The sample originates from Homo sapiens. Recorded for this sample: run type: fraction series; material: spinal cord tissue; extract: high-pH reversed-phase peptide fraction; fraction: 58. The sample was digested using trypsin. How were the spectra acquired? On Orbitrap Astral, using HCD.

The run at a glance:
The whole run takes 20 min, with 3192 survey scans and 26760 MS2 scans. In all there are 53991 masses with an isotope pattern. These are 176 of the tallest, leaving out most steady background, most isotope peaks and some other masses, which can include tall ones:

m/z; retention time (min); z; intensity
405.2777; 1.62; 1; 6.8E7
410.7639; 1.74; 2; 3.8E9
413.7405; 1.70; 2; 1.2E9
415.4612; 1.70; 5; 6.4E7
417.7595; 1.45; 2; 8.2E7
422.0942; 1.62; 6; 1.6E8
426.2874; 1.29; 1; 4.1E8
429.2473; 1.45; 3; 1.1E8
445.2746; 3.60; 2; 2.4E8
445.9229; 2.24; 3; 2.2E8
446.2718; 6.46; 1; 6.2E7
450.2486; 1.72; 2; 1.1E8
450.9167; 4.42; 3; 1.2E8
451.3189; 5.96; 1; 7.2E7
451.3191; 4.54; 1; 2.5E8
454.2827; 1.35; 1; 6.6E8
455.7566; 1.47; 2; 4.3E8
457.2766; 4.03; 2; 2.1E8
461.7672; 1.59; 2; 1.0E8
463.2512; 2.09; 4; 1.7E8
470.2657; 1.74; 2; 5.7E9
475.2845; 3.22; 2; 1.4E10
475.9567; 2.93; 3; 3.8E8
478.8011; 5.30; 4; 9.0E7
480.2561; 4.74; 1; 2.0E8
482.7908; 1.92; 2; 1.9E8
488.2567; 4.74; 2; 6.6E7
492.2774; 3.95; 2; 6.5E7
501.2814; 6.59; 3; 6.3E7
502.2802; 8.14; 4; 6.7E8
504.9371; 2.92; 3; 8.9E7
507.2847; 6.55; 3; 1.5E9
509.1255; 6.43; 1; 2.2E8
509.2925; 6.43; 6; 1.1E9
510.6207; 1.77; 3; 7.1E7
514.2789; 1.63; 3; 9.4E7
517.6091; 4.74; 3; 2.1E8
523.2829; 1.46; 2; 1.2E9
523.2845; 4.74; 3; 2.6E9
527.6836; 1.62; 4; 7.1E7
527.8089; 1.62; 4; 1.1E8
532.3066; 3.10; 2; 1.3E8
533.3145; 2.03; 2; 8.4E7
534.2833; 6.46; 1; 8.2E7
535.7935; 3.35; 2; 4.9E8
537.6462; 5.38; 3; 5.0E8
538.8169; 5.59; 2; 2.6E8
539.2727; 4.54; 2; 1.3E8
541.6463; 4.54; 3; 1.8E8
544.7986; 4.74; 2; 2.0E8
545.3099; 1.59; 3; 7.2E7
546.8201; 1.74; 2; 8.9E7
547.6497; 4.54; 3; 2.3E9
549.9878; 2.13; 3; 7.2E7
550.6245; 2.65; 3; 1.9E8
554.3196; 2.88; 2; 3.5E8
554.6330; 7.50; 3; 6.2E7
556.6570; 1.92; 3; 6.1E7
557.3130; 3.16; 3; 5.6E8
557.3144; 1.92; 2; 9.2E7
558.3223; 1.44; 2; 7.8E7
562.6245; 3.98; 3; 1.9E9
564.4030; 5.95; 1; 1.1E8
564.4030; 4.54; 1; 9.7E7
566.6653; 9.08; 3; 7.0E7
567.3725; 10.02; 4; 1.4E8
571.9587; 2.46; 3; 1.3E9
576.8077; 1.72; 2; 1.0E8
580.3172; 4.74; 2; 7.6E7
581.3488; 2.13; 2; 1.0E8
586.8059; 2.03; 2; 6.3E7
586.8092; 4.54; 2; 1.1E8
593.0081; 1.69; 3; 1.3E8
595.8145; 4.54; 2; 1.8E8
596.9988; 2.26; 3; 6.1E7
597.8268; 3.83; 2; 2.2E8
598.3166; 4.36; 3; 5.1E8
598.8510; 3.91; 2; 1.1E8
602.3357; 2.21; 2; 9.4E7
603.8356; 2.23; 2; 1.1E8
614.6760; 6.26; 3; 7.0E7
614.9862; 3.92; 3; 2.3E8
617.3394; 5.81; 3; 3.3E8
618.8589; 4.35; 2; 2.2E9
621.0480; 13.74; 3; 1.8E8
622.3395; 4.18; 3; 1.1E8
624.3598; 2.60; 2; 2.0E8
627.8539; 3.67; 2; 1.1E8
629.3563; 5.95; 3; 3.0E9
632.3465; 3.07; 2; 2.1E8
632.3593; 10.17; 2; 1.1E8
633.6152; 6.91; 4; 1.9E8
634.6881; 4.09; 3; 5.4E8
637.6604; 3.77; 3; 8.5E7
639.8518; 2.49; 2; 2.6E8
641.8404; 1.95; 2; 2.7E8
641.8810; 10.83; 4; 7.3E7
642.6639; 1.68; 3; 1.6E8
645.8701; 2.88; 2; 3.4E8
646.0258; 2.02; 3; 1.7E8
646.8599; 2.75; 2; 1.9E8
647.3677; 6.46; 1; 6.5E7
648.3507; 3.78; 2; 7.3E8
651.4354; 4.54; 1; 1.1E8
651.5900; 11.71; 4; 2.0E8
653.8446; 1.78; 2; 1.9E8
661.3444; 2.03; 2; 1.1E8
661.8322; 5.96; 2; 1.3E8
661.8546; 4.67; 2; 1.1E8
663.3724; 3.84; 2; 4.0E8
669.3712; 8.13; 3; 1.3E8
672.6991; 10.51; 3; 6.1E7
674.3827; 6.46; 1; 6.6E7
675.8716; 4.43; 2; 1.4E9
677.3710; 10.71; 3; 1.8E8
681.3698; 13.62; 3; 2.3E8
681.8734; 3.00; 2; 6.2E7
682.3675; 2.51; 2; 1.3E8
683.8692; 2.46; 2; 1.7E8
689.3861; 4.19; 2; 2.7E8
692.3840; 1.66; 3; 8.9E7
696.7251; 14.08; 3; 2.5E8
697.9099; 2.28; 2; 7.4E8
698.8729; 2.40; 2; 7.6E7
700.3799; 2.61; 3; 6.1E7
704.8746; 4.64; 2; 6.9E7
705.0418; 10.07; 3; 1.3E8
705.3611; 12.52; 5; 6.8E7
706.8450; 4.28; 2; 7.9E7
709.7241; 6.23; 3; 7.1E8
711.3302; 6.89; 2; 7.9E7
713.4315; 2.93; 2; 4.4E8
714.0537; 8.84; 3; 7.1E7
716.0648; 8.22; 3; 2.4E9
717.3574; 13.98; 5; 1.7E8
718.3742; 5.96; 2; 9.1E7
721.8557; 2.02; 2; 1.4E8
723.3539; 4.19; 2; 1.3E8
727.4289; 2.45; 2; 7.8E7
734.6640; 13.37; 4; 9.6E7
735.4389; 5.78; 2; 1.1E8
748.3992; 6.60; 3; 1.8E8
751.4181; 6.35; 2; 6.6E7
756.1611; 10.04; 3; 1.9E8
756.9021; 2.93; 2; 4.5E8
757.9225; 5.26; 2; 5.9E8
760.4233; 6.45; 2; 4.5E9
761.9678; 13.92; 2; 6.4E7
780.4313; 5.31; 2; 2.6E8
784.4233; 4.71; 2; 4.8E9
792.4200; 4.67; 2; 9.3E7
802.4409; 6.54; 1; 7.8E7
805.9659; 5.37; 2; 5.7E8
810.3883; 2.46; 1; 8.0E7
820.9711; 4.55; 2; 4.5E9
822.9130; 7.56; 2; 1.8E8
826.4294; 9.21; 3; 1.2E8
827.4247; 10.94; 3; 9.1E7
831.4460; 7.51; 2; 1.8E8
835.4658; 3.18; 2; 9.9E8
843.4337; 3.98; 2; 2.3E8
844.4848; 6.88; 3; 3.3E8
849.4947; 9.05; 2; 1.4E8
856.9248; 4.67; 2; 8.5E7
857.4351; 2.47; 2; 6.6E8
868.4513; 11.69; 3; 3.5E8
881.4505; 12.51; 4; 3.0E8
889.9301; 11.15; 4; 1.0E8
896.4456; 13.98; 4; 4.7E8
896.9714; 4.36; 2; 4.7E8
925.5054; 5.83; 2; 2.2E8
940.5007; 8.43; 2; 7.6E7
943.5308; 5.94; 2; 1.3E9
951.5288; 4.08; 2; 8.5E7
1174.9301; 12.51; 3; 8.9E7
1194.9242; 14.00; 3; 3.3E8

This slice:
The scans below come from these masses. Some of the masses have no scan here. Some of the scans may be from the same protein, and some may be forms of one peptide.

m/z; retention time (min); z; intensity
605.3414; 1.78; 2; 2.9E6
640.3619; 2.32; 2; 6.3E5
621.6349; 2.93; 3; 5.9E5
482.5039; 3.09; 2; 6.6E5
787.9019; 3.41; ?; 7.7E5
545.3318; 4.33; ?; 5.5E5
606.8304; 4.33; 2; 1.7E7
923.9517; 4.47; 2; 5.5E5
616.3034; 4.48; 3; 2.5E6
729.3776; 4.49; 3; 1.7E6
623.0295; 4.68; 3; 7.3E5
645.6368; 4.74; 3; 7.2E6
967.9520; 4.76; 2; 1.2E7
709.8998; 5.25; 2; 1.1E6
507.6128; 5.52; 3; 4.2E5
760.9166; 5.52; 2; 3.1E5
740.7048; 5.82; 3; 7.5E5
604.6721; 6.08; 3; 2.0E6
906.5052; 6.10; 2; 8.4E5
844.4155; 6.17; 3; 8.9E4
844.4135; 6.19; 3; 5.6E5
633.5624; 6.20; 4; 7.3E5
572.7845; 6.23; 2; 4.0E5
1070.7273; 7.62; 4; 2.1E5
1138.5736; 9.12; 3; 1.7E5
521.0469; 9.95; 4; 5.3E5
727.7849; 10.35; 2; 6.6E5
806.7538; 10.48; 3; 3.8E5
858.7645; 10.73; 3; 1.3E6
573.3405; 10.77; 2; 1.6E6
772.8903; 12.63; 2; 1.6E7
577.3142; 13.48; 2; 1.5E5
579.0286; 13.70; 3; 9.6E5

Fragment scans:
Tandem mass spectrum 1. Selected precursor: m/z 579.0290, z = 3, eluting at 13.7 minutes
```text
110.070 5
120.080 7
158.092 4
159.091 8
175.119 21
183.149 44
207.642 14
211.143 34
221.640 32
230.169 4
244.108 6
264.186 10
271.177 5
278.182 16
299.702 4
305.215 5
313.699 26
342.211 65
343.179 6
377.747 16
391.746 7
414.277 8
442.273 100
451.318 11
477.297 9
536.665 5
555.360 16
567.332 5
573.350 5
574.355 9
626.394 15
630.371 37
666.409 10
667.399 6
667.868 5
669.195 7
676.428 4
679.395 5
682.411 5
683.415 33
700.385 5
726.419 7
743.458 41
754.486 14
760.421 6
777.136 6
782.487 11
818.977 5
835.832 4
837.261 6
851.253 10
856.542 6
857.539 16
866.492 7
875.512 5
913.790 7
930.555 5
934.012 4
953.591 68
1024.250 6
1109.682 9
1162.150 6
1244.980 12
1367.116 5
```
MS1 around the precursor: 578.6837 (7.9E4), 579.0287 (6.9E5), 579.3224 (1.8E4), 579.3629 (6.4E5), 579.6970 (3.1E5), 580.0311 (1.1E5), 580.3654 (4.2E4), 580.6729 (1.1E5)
Assigned peaks:
175.119  y1 +R
573.350  y4 +WVL
630.371  y5 +G
743.458  y6 +I
856.542  y7 +L
953.591  y8 +P
477.297  y8 2+
1109.682  y10 +GV
442.273  b1 +[+304.2071]-H
221.640  b1 2+
555.360  b2 +L
278.182  b2 2+
626.394  b3 +A
313.699  b3 2+
683.415  b4 +G
342.211  b4 2+
782.487  b5 +V
391.746  b5 2+
158.092  y1-NH3
271.177  y2-NH3
414.277  a1
754.486  a5
183.149  internal-PL-CO
211.143  internal-PL
244.108  internal-GW
343.179  internal-GWV
567.332  internal-PLIGW
110.070  imm. H
159.091  imm. W
305.215  cleaved tag
Sequence: [+304.2071]-HLAGVPLIGWVLR, confident, 99%

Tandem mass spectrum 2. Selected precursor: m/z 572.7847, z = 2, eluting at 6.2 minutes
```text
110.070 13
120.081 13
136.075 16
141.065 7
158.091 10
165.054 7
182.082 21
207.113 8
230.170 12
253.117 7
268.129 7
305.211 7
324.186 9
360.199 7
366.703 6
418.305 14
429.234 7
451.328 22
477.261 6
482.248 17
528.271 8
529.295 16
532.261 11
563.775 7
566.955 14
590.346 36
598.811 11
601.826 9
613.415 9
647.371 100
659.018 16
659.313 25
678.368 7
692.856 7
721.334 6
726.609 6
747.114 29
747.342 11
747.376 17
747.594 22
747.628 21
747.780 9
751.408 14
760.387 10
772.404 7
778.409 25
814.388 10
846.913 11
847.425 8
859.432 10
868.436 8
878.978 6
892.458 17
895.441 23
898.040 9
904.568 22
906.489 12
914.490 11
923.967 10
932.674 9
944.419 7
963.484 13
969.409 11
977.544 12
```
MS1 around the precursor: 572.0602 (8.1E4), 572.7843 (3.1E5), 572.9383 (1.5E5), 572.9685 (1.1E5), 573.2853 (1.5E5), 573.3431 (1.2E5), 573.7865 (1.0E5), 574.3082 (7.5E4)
Assigned peaks:
182.082  y1 +Y
253.117  y2 +A
418.305  b1 +[+304.2071]-I
590.346  b3 +GD
647.371  b4 +G
778.409  b5 +M
892.458  b6 +N
963.484  b7 +A
760.387  b5-H2O
563.775  precursor-H2O 2+
136.075  imm. Y
Sequence: [+304.2071]-IGDGMNAY, confident, 99%

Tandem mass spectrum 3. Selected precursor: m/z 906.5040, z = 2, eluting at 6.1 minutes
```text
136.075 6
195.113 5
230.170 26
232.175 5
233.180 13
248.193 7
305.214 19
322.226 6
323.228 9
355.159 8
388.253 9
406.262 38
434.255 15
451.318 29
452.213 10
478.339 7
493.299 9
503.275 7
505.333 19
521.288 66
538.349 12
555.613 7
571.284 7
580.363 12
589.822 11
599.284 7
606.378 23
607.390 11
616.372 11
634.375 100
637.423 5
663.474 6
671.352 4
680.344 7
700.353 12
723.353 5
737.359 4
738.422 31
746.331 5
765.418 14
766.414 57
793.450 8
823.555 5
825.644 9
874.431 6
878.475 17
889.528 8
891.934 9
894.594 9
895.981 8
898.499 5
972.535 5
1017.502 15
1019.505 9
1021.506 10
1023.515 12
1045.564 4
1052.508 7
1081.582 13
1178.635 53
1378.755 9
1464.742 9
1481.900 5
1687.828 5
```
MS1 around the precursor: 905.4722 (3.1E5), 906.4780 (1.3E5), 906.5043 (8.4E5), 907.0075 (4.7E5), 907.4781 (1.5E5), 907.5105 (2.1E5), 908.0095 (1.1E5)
Assigned peaks:
451.318  y1 +K[+304.2071]
580.363  y2 +E
1081.582  y6
1178.635  y7 +P
589.822  y7 2+
1378.755  y9 +SL
434.255  b1 +[+304.2071]-E
521.288  b2 +S
634.375  b3 +L
503.275  b2-H2O
406.262  a1
493.299  a2
606.378  a3
195.113  internal-PP
355.159  internal-PEQ
452.213  internal-PPEQ
599.284  internal-PPEQF
305.214  cleaved tag
Sequence: [+304.2071]-ESLPPEQFEK[+304.2071], confident, 99%

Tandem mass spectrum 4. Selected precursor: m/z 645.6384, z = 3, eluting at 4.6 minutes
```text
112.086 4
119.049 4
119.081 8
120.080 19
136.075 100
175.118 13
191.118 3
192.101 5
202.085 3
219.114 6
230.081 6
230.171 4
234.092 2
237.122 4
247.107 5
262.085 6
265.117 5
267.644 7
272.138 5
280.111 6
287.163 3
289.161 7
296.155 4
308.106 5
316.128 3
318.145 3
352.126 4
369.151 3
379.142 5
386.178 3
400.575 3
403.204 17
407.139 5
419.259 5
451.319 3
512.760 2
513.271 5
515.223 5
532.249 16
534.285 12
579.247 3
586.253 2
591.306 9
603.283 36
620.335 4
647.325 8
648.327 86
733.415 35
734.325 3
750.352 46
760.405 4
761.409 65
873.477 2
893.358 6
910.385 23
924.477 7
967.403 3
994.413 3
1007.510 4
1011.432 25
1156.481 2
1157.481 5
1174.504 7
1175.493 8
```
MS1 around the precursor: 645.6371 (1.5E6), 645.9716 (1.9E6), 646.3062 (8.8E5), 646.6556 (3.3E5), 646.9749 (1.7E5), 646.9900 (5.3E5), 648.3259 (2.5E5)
Assigned peaks:
175.118  y1 +R
289.161  y2 +N
403.204  y3 +N
532.249  y4 +E
603.283  y5 +A
750.352  y6 +F
910.385  y7 +C[+57.0215]
1011.432  y8 +T
1174.504  y9 +Y
419.259  b1 +[+304.2071]-N
534.285  b2 +D
591.306  b3 +G
648.327  b4 +G
761.409  b5 +I
924.477  b6 +Y
272.138  y2-NH3
386.178  y3-NH3
515.223  y4-NH3
586.253  y5-NH3
893.358  y7-NH3
994.413  y8-NH3
1156.481  y9-H2O
1157.481  y9-NH3
1007.510  b7-H2O
620.335  a4
733.415  a5
191.118  internal-FA-CO
219.114  internal-FA
234.092  internal-TC[+57.0215]-CO
237.122  internal-YT-CO
247.107  internal-YT-H2O
262.085  internal-TC[+57.0215]
265.117  internal-YT
280.111  internal-C[+57.0215]F-CO
308.106  internal-C[+57.0215]F
379.142  internal-C[+57.0215]FA
112.086  imm. R-NH3
120.080  imm. F
136.075  imm. Y
Sequence: [+304.2071]-NDGGIYTC[+57.0215]FAENNR, confident, 99%

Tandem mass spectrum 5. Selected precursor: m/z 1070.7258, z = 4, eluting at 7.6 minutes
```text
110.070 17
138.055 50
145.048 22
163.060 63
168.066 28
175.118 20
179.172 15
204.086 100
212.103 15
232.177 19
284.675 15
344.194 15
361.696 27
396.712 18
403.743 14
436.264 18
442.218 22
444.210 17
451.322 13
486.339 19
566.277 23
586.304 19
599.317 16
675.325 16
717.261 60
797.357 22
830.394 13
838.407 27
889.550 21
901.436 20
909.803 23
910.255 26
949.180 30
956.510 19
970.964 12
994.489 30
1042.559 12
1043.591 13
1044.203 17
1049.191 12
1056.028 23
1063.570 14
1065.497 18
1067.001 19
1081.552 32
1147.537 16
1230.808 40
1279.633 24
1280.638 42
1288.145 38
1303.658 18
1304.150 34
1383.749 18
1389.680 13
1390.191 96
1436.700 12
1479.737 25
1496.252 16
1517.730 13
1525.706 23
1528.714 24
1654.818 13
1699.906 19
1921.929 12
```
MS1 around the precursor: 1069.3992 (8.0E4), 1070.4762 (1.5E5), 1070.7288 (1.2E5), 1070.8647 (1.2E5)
Assigned peaks:
175.118  y1 +R
486.339  y4 +LVV
830.394  b4
901.436  b5 +A
138.055  oxonium HexNAc fragment
168.066  oxonium HexNAc-2H2O
204.086  oxonium HexNAc
994.489  Y2 3+
1288.145  Y0 2+
1389.680  Y1 2+
1390.191  Y1 2+ iso1
Sequence: [+304.2071]-YTC[+57.0215]TAQTIVDN[+1702.5813]SSASADLVVR as its M+2 isotope, fairly confident, 90%

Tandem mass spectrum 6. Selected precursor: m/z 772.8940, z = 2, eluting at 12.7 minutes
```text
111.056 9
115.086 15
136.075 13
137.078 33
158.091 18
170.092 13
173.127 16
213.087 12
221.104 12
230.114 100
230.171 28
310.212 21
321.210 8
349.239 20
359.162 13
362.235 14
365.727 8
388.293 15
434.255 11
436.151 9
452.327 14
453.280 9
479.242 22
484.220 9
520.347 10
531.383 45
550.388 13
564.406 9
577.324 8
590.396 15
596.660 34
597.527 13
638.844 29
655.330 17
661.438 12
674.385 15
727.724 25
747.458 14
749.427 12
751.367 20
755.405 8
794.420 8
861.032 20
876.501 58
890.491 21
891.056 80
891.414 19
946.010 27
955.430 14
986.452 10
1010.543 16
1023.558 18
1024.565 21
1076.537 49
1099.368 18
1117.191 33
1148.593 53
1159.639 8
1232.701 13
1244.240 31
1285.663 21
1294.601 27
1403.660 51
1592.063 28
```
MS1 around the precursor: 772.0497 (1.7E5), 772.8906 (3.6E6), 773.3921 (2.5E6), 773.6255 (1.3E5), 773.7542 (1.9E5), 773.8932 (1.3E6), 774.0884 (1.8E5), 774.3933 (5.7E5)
Assigned peaks:
230.114  y2 +PN
359.162  y3 +E
434.255  b1 +[+304.2071]-E
747.458  b4 +LLS
876.501  b5 +E
1023.558  b6 +F
213.087  y2-NH3
136.075  imm. Y
1024.565  b6 iso1
Sequence: [+304.2071]-ELLSEFYEPN, confident, 99%

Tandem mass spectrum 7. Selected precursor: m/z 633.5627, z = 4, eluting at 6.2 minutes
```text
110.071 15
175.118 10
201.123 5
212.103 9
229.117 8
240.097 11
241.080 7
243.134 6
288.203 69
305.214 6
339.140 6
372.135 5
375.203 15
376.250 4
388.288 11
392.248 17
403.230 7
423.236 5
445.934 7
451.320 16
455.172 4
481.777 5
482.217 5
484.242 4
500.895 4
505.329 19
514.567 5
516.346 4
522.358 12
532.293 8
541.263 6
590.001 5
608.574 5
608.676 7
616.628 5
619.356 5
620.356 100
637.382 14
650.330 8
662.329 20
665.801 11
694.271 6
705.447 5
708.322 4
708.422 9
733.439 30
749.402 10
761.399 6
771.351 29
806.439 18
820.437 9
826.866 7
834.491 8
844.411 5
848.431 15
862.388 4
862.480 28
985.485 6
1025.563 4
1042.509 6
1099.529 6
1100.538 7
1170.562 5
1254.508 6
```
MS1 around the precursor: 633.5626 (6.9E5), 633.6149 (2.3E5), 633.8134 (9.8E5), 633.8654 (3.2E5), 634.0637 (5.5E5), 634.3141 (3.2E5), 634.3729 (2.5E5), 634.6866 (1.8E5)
Assigned peaks:
175.118  y1 +R
288.203  y2 +L
403.230  y3 +D
662.329  y5 +C[+57.0215]V
761.399  y6 +V
848.431  y7 +S
985.485  y8 +H
1042.509  y9 +G
1099.529  y10 +G
1170.562  y11 +A
665.801  y12 2+ +C[+57.0215]
482.217  y13 3+ +N
771.351  y14 2+ +P
514.567  y14 3+
392.248  b1 +[+304.2071]-S
505.329  b2 +I
620.356  b3 +D
733.439  b4 +L
862.480  b5 +E
484.242  y8-H2O 2+
541.263  y10-H2O 2+
826.866  y15-NH3 2+
705.447  a4
834.491  a5
844.411  precursor 3+
201.123  internal-ID-CO
212.103  internal-PN
229.117  internal-ID
243.134  internal-LE
339.140  internal-GGHS
372.135  internal-PNC[+57.0215]
110.071  imm. H
305.214  cleaved tag
1100.538  y10 iso1
Sequence: [+304.2071]-SIDLEQPNC[+57.0215]AGGHSVC[+57.0215]VDLR, confident, 99%
Looks chimeric with: [+304.2071]-SEEVATK[+304.2071]EELVADAK[+304.2071], 4+, precursor 633.61. Ions: y1 451.320, y2 522.358, y3 637.382, b3 650.330, y4 708.422, b4 749.402, b5 820.437

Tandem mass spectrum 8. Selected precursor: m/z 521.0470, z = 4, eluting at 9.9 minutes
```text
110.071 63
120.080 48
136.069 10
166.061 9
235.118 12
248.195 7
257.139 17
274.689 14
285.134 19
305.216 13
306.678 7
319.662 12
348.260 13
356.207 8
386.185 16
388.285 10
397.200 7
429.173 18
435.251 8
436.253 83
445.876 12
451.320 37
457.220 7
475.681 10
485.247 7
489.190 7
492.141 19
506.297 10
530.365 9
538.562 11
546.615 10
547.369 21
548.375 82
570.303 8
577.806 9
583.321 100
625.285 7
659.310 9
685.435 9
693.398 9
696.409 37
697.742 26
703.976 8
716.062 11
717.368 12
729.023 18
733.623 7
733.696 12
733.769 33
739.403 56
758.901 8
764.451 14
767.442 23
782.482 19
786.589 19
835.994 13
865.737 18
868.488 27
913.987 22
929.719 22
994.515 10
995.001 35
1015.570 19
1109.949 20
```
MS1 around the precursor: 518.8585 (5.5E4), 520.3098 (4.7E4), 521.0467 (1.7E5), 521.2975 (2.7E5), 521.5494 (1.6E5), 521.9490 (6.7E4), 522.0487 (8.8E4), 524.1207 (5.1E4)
Assigned peaks:
451.320  y1 +K[+304.2071]
548.375  y2 +P
274.689  y2 2+
685.435  y3 +H
782.482  y4 +P
356.207  y6 3+ +HF
436.253  b1 +[+304.2071]-M
583.321  b2 +F
696.409  b3 +I
767.442  b4 +A
868.488  b5 +T
1015.570  b6 +F
530.365  y2-H2O
235.118  internal-PH
257.139  internal-FH-CO
285.134  internal-FH
457.220  internal-ATFH
110.071  imm. H
120.080  imm. F
305.216  cleaved tag
Sequence: [+304.2071]-MFIATFHFPHPK[+304.2071], confident, 99%

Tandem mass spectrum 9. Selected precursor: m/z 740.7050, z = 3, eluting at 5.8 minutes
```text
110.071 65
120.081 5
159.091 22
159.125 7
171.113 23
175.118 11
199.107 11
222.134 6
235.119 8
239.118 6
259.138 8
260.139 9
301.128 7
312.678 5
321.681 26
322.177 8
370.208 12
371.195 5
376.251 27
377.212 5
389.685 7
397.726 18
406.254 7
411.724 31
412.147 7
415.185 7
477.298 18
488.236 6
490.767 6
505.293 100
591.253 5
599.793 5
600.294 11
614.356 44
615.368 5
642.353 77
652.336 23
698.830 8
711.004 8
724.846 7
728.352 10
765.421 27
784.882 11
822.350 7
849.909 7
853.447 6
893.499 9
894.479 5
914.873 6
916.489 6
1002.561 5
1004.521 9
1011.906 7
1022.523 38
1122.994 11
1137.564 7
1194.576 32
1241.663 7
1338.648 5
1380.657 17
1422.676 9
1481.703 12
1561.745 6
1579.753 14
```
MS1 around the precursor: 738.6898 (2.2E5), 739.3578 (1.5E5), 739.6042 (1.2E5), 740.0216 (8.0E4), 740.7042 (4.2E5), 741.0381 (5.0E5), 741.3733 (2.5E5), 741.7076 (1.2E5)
Assigned peaks:
175.118  y1 +R
377.212  y3 +TT
652.336  y5 +FQ
765.421  y6 +L
893.499  y7 +Q
1022.523  y8 +E
1137.564  y9 +D
1194.576  y10 +G
1380.657  y11 +W
1481.703  y12 +T
376.251  b1 +[+304.2071]-A
505.293  b2 +E
642.353  b3 +H
321.681  b3 2+
370.208  b4 2+ +P
599.793  b8 2+
728.352  b10 2+ +EQ
784.882  b11 2+ +L
259.138  y2-NH3
1004.521  y8-H2O
1561.745  y13-NH3
312.678  b3-H2O 2+
411.724  b5-H2O 2+
849.909  b12-NH3 2+
477.298  a2
614.356  a3
171.113  internal-PT-CO
199.107  internal-PT
235.119  internal-HP
371.195  internal-EQL
110.071  imm. H
120.081  imm. F
159.091  imm. W
Sequence: [+304.2071]-AEHPTWGDEQLFQTTR, confident, 99%

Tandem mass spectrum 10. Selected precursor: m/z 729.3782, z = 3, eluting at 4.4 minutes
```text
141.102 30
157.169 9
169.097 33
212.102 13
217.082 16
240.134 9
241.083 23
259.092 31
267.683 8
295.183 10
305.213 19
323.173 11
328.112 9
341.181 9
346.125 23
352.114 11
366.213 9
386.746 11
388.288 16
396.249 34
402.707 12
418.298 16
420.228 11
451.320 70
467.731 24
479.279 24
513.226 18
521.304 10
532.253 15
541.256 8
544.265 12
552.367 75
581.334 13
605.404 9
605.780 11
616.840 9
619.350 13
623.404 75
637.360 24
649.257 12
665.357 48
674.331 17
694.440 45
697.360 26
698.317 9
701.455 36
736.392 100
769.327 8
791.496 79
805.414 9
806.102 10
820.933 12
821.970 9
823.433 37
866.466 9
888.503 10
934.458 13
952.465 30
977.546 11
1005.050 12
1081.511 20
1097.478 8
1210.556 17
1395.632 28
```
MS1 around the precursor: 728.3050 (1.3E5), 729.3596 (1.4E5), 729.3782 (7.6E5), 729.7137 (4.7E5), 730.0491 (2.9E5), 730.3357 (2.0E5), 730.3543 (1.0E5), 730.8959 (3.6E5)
Assigned peaks:
451.320  y1 +K[+304.2071]
552.367  y2 +T
623.404  y3 +A
694.440  y4 +A
791.496  y5 +P
396.249  y5 2+
479.279  b2 +[+304.2071]-SS
665.357  b3 +W
736.392  b4 +A
823.433  b5 +S
952.465  b6 +E
1081.511  b7 +E
1210.556  b8 +E
1395.632  b10 +AN
267.683  y2-H2O 2+
888.503  y6-NH3
805.414  b5-H2O
934.458  b6-H2O
637.360  a3
141.102  internal-PA-CO
169.097  internal-PA
212.102  internal-NP
217.082  internal-SE
240.134  internal-PAA
241.083  internal-EE-H2O
259.092  internal-EE
328.112  internal-SEE-H2O
341.181  internal-PAAT
346.125  internal-SEE
305.213  cleaved tag
Sequence: [+304.2071]-SSWASEEEANPAATK[+304.2071], confident, 99%

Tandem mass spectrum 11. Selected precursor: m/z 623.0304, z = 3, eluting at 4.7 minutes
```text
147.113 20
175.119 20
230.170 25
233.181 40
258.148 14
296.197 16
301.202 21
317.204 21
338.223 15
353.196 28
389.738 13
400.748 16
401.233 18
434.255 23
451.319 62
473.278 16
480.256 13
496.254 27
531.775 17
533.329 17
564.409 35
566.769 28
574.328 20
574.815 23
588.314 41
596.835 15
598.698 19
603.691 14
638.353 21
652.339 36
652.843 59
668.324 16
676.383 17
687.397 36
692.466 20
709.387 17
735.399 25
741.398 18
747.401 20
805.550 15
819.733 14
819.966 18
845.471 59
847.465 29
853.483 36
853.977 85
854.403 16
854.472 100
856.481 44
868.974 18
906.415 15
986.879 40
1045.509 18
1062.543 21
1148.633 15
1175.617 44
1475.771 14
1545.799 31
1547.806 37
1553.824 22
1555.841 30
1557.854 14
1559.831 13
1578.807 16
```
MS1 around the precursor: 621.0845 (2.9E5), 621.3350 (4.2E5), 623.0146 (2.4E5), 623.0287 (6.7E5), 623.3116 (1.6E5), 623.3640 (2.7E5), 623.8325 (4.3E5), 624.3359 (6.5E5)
Assigned peaks:
451.319  y1 +K[+304.2071]
564.409  y2 +L
692.466  y3 +Q
805.550  y4 +L
434.255  b1 +[+304.2071]-E
353.196  b3 2+ +RD
1062.543  b6 +VEE
531.775  b6 2+
1175.617  b7 +L
588.314  b7 2+
652.339  b8 2+ +Q
338.223  y3-NH3 2+
1045.509  b6-NH3
Sequence: [+304.2071]-ERDVEELQLK[+304.2071], confident, 99%

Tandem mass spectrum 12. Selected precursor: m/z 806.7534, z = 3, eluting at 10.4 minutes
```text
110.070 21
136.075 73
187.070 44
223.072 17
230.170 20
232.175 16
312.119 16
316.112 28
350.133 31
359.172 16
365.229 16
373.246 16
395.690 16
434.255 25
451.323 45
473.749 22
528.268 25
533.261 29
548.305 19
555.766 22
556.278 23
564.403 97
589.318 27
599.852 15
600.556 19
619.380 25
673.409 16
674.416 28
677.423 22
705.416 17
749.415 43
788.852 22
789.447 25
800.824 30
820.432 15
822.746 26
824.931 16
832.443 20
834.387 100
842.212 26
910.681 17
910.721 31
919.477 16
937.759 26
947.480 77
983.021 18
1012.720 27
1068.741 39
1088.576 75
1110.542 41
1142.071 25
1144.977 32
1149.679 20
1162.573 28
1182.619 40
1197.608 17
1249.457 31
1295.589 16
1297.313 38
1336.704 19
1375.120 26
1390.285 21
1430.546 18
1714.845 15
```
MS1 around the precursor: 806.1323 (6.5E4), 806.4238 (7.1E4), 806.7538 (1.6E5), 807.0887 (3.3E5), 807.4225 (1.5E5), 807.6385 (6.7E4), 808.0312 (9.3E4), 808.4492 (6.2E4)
Assigned peaks:
451.323  y1 +K[+304.2071]
564.403  y2 +L
434.255  b1 +[+304.2071]-E
548.305  b3 +GG
834.387  b6 +GNN[+0.9840]
947.480  b7 +L
1110.542  b8 +Y
316.112  internal-GEE
350.133  internal-YGE
136.075  imm. Y
Sequence: [+304.2071]-EGGGNN[+0.9840]LYGEEMVQALK[+304.2071], tentative, 50% / [+304.2071]-EGGGN[+0.9840]NLYGEEMVQALK[+304.2071], doubtful, 25%
The peaks do not settle the modification site.

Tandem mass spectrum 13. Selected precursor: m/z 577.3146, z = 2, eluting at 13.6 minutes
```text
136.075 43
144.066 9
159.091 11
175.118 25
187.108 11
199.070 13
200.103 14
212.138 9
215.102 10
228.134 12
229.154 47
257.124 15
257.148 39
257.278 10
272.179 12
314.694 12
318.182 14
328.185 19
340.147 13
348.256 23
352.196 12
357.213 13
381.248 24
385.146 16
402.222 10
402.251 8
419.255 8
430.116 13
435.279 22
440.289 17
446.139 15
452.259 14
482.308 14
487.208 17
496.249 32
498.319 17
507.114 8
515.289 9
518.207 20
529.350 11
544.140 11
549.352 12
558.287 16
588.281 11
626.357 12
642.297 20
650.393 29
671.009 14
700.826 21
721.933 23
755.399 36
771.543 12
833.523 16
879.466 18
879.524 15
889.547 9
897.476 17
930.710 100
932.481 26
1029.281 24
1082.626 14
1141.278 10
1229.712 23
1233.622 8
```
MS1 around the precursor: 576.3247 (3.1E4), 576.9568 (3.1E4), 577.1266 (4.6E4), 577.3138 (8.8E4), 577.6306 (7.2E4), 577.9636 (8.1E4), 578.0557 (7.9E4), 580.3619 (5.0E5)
Assigned peaks: no ion series assigned
Sequence: unidentified

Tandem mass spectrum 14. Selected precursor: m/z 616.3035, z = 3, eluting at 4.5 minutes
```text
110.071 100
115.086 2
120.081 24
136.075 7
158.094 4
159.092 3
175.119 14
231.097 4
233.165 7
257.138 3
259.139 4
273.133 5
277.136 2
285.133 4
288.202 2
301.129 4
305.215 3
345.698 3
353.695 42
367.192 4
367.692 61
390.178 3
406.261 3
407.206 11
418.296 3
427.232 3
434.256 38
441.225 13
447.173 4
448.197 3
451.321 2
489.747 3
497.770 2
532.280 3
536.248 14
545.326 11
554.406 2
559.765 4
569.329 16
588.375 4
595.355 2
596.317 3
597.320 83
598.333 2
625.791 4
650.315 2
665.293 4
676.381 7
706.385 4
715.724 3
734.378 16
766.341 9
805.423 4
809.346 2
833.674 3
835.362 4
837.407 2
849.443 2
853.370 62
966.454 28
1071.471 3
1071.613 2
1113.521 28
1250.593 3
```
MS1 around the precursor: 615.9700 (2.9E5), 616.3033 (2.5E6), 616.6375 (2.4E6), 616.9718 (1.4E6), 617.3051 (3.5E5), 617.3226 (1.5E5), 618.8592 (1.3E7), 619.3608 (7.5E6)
Assigned peaks:
175.119  y1 +R
407.206  y3 +MT
536.248  y4 +E
665.293  y5 +E
766.341  y6 +T
853.370  y7 +S
966.454  y8 +I
1113.521  y9 +F
625.791  y10 2+ +H
434.256  b1 +[+304.2071]-E
597.320  b2 +Y
734.378  b3 +H
367.692  b3 2+
441.225  b4 2+ +F
497.770  b5 2+ +I
158.094  y1-NH3
259.139  y2-NH3
390.178  y3-NH3
835.362  y7-H2O
532.280  b6-H2O 2+
406.261  a1
569.329  a2
706.385  a3
231.097  internal-TE
257.138  internal-HF-CO
273.133  internal-YH-CO
285.133  internal-HF
301.129  internal-YH
447.173  internal-STEE
448.197  internal-YHF
110.071  imm. H
120.081  imm. F
136.075  imm. Y
305.215  cleaved tag
Sequence: [+304.2071]-EYHFISTEEMTR, confident, 99%

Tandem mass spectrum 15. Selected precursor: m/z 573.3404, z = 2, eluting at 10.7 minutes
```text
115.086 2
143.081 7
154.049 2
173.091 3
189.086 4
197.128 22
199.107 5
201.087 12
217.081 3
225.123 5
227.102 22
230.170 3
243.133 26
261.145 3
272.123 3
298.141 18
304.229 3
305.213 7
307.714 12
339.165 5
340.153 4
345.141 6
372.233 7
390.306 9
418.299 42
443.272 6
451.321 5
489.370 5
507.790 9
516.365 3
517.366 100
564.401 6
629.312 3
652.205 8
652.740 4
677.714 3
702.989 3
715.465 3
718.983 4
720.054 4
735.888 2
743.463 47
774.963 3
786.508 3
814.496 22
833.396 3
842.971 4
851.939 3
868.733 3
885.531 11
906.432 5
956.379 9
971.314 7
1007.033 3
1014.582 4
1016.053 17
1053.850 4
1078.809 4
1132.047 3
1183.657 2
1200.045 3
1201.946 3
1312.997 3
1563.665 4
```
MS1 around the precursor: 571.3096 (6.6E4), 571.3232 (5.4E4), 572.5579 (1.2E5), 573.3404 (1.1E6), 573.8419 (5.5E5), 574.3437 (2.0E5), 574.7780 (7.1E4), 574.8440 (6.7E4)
Assigned peaks:
261.145  y2 +EI
629.312  y6
418.299  b1 +[+304.2071]-L
517.366  b2 +V
743.463  b4 +PE
814.496  b5 +A
885.531  b6 +A
1014.582  b7 +E
243.133  y2-H2O
390.306  a1
489.370  a2
715.465  a4
786.508  a5
115.086  internal-AA-CO
143.081  internal-AA
173.091  internal-EA-CO
197.128  internal-VP
199.107  internal-PE-CO
201.087  internal-EA
227.102  internal-PE
272.123  internal-EAA
298.141  internal-PEA
305.213  cleaved tag
Sequence: [+304.2071]-LVPEAAEI, confident, 99%

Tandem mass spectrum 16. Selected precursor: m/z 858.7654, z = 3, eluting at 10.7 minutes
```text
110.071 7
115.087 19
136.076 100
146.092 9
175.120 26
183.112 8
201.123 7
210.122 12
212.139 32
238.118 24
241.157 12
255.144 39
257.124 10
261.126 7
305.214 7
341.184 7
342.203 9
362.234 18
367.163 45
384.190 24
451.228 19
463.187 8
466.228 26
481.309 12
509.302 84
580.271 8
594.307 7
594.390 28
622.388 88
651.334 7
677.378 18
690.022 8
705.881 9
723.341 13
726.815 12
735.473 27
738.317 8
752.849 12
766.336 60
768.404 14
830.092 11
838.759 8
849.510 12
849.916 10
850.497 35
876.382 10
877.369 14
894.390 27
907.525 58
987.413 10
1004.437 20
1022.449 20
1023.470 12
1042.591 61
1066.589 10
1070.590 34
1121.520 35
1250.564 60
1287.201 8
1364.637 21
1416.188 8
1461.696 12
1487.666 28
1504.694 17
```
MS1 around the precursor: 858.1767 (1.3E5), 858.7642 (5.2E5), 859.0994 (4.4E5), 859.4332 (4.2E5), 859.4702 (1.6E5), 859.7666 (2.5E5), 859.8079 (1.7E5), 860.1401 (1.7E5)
Assigned peaks:
175.120  y1 +R
451.228  y3 +FE
580.271  y4 +E
766.336  y6 +GE
894.390  y7 +Q
1022.449  y8 +Q
1121.520  y9 +V
1250.564  y10 +E
362.234  b1 +[+304.2071]-G
509.302  b2 +F
622.388  b3 +L
735.473  b4 +I
850.497  b5 +D
907.525  b6 +G
1070.590  b7 +Y
876.382  y7-H2O
877.369  y7-NH3
1004.437  y8-H2O
481.309  a2
594.390  a3
1042.591  a7
257.124  internal-QQ
342.203  internal-LID
136.076  imm. Y
305.214  cleaved tag
Sequence: [+304.2071]-GFLIDGYPREVQQGEEFER as its M+1 isotope, fairly confident, 85%

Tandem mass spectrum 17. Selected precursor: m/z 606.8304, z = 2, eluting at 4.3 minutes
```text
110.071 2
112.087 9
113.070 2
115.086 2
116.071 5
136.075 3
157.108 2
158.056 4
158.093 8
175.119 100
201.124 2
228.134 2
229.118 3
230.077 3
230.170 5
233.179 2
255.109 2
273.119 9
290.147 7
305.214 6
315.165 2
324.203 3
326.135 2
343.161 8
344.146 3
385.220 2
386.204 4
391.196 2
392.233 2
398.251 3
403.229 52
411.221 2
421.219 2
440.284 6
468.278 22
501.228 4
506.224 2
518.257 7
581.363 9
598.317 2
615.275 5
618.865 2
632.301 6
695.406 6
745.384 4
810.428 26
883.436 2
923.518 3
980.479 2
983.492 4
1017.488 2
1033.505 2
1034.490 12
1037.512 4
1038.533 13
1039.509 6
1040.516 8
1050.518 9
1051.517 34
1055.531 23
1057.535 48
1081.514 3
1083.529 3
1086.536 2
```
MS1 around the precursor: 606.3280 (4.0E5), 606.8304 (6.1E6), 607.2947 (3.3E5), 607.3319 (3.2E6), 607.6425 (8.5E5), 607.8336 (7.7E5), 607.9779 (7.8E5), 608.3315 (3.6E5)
Assigned peaks:
175.119  y1 +R
290.147  y2 +D
403.229  y3 +L
518.257  y4 +D
632.301  y5 +N
745.384  y6 +L
468.278  b1 +[+304.2071]-Y
581.363  b2 +L
695.406  b3 +N
810.428  b4 +D
923.518  b5 +L
1038.533  b6 +D
157.108  y1-H2O
158.093  y1-NH3
273.119  y2-NH3
385.220  y3-H2O
386.204  y3-NH3
501.228  y4-NH3
615.275  y5-NH3
440.284  a1
598.317  precursor-NH3 2+
201.124  internal-DL-CO
228.134  internal-LN
229.118  internal-DL
230.077  internal-ND
343.161  internal-LND
344.146  internal-DLD
112.087  imm. R-NH3
136.075  imm. Y
305.214  cleaved tag
Sequence: [+304.2071]-YLNDLDR, confident, 99%

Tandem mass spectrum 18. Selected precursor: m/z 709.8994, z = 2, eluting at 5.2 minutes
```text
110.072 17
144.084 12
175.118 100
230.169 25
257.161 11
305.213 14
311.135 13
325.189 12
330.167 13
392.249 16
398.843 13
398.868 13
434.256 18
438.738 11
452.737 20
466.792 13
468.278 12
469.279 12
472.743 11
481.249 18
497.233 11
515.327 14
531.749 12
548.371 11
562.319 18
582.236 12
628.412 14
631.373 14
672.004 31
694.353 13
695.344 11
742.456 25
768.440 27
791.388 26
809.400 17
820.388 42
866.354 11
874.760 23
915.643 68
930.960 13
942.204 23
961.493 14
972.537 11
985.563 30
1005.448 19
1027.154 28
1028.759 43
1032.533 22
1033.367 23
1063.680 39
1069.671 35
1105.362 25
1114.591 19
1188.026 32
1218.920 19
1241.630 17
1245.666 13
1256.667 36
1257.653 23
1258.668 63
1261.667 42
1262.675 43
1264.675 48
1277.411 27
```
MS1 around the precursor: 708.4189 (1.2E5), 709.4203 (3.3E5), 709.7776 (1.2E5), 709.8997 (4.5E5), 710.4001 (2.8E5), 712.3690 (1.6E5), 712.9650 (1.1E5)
Assigned peaks:
175.118  y1 +R
515.327  y5
628.412  y6 +L
742.456  y7 +N
434.256  b1 +[+304.2071]-E
562.319  b3 +AG
791.388  b5 +DN
961.493  b7 +LG
1032.533  b8 +A
257.161  y2-NH3
305.213  cleaved tag
Sequence: [+304.2071]-EAGDNLGALVR, confident, 99%

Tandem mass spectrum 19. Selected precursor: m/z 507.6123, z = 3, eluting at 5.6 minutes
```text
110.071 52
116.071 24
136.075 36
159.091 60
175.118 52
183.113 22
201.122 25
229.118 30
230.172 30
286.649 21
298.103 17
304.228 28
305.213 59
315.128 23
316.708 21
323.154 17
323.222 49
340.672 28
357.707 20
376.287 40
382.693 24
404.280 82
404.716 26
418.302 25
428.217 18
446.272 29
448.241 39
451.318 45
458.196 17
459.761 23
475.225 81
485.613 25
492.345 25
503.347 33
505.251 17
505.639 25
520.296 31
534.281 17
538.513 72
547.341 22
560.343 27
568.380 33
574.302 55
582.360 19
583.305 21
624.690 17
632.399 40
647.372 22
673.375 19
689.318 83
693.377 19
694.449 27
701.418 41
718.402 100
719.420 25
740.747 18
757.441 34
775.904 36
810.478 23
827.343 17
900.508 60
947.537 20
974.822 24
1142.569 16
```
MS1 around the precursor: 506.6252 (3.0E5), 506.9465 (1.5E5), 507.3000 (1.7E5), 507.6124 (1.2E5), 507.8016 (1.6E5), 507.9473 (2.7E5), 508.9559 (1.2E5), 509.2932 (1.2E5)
Assigned peaks:
175.118  y1 +R
475.225  y4 +GQD
574.302  y5 +V
689.318  y6 +D
404.280  b1 +[+304.2071]-V
503.347  b2 +V
632.399  b3 +E
719.420  b4 +S
947.537  b6 +LD
458.196  y4-NH3
701.418  b4-H2O
376.287  a1
305.213  cleaved tag
Sequence: [+304.2071]-VVESLDVGQDR, confident, 99%

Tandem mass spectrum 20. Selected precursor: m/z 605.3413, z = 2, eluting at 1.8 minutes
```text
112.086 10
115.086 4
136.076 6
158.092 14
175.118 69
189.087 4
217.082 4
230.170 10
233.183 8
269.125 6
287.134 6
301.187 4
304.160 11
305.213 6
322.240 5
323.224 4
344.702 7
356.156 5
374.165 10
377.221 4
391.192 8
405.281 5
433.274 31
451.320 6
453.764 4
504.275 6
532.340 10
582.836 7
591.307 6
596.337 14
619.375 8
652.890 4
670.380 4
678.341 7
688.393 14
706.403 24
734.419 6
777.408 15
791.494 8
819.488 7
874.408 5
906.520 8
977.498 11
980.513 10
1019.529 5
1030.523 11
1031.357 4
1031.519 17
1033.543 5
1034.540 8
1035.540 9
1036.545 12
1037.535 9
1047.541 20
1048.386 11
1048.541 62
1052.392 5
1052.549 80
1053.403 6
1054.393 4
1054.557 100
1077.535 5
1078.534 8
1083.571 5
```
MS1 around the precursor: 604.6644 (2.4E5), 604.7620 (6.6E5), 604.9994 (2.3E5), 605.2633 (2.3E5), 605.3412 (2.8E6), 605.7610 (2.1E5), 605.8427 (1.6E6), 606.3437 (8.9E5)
Assigned peaks:
175.118  y1 +R
304.160  y2 +E
391.192  y3 +S
504.275  y4 +L
591.307  y5 +S
678.341  y6 +S
777.408  y7 +V
433.274  b1 +[+304.2071]-Q
532.340  b2 +V
619.375  b3 +S
706.403  b4 +S
819.488  b5 +L
906.520  b6 +S
158.092  y1-NH3
287.134  y2-NH3
374.165  y3-NH3
688.393  b4-H2O
405.281  a1
791.494  a5
596.337  precursor-H2O 2+
112.086  imm. R-NH3
305.213  cleaved tag
Sequence: [+304.2071]-QVSSLSER, confident, 99%

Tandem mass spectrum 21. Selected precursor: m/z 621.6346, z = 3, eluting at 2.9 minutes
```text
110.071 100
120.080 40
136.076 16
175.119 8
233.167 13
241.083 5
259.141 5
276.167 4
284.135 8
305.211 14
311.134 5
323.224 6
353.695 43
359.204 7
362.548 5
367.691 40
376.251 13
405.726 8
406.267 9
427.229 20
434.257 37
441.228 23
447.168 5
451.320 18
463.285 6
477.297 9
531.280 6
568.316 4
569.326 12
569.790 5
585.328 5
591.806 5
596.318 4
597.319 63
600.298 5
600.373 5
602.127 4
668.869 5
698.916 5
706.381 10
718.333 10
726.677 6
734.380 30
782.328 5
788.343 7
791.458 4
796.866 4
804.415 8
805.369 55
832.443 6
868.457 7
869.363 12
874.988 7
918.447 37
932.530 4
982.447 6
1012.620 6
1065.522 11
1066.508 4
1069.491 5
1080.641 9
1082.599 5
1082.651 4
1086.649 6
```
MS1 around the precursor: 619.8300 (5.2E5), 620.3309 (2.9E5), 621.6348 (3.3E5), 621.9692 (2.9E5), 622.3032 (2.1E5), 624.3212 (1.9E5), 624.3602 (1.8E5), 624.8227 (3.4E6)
Relative to scan 14, this peptide measures about 15.99 Da heavier. Recurring here: that scan's b1, b2, b3, b3 2+, b4 2+ and y1. Shifted by that mass: that scan's y6 to 782.328, y7 to 869.363, y8 to 982.447.
Assigned peaks:
175.119  y1 +R
276.167  y2 +T
782.328  y6
869.363  y7 +S
982.447  y8 +I
434.257  b1 +[+304.2071]-E
597.319  b2 +Y
734.380  b3 +H
367.691  b3 2+
441.228  b4 2+ +F
591.806  b7 2+ +IST
259.141  y2-NH3
359.204  y3-CH4SO
718.333  y6-CH4SO
805.369  y7-CH4SO
918.447  y8-CH4SO
1065.522  y9-CH4SO
406.267  a1
569.326  a2
706.381  a3
600.298  precursor-CH4SO 3+
447.168  internal-STEE
110.071  imm. H
120.080  imm. F
136.076  imm. Y
305.211  cleaved tag
Sequence: [+304.2071]-EYHFISTEEM[+15.9949]TR, confident, 99%

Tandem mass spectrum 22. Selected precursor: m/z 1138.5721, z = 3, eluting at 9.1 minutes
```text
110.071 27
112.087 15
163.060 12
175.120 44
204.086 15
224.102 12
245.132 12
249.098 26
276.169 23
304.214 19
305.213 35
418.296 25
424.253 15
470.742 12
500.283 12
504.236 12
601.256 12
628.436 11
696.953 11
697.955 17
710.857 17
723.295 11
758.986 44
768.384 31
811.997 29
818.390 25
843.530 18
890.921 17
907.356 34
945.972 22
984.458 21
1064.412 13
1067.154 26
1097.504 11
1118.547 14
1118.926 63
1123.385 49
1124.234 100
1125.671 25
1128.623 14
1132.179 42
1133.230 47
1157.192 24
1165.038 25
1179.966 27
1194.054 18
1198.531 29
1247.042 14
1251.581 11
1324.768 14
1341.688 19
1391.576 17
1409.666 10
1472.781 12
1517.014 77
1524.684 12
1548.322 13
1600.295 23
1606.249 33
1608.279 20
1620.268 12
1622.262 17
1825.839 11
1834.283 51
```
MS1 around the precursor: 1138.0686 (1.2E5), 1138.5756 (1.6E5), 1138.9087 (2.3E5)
Assigned peaks: no ion series assigned
Sequence: unidentified

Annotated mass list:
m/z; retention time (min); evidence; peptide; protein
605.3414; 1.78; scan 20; [+304.2071]-QVSSLSER; PLCD3
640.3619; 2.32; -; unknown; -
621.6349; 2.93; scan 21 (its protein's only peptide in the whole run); [+304.2071]-EYHFISTEEM[+15.9949]TR; MPP1 (rests on one peptide)
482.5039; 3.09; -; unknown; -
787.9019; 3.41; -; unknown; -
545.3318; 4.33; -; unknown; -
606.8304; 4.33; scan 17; [+304.2071]-YLNDLDR; GNAI1 (or a close relative)
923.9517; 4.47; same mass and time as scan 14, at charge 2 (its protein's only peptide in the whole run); [+304.2071]-EYHFISTEEMTR; MPP1 (rests on one peptide)
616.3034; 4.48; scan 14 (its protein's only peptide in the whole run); [+304.2071]-EYHFISTEEMTR; MPP1 (rests on one peptide)
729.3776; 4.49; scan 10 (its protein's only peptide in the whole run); [+304.2071]-SSWASEEEANPAATK[+304.2071]; HTT (rests on one peptide)
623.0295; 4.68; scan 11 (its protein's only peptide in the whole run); [+304.2071]-ERDVEELQLK[+304.2071]; CLIP1 (or a close relative) (rests on one peptide)
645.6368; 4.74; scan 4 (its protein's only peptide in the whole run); [+304.2071]-NDGGIYTC[+57.0215]FAENNR; CNTN1 (rests on one peptide)
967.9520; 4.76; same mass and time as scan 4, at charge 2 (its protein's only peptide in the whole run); [+304.2071]-NDGGIYTC[+57.0215]FAENNR; CNTN1 (rests on one peptide)
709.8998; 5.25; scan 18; [+304.2071]-EAGDNLGALVR; TUFM
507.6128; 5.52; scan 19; [+304.2071]-VVESLDVGQDR; COL6A3
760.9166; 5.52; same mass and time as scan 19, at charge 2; [+304.2071]-VVESLDVGQDR; COL6A3
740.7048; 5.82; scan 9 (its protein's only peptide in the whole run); [+304.2071]-AEHPTWGDEQLFQTTR; PTGS1 (rests on one peptide)
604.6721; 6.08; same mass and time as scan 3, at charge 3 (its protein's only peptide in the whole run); [+304.2071]-ESLPPEQFEK[+304.2071]; PEX19 (rests on one peptide)
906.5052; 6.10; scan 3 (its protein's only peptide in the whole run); [+304.2071]-ESLPPEQFEK[+304.2071]; PEX19 (rests on one peptide)
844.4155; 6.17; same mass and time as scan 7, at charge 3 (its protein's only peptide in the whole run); [+304.2071]-SIDLEQPNC[+57.0215]AGGHSVC[+57.0215]VDLR; ITGA7 (rests on one peptide)
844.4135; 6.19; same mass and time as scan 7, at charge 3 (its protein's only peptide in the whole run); [+304.2071]-SIDLEQPNC[+57.0215]AGGHSVC[+57.0215]VDLR; ITGA7 (rests on one peptide)
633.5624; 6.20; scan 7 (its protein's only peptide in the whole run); [+304.2071]-SIDLEQPNC[+57.0215]AGGHSVC[+57.0215]VDLR; ITGA7 (rests on one peptide)
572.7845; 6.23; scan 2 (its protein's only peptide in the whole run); [+304.2071]-IGDGMNAY; SNX1 (rests on one peptide)
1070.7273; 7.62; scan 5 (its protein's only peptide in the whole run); [+304.2071]-YTC[+57.0215]TAQTIVDN[+1702.5813]SSASADLVVR as its M+2 isotope; CNTN1 (rests on one peptide)
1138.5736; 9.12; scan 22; unknown; -
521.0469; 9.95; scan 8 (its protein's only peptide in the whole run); [+304.2071]-MFIATFHFPHPK[+304.2071]; TOR3A (rests on one peptide)
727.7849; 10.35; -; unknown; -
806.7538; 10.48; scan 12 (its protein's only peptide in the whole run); [+304.2071]-EGGGNN[+0.9840]LYGEEMVQALK[+304.2071] (only a guess); GSS, if the peptide is right (rests on one peptide)
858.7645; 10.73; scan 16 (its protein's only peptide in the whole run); [+304.2071]-GFLIDGYPREVQQGEEFER as its M+1 isotope; AK1 (rests on one peptide)
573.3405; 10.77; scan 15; [+304.2071]-LVPEAAEI; RUFY3
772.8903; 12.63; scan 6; [+304.2071]-ELLSEFYEPN; RUFY3
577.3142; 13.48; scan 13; unknown; -
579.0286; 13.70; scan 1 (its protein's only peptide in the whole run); [+304.2071]-HLAGVPLIGWVLR; CMAS (rests on one peptide)

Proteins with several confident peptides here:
- Scans 4 and 5: 2 peptides of Contactin-1 (CNTN1, Q12860). These scans cover residues 477-490 and 581-601 of its 1018 residues.
- Scans 6 and 15: 2 peptides of Protein RUFY3 (RUFY3, Q7L099). These scans cover residues 139-146 and 188-197 of its 469 residues.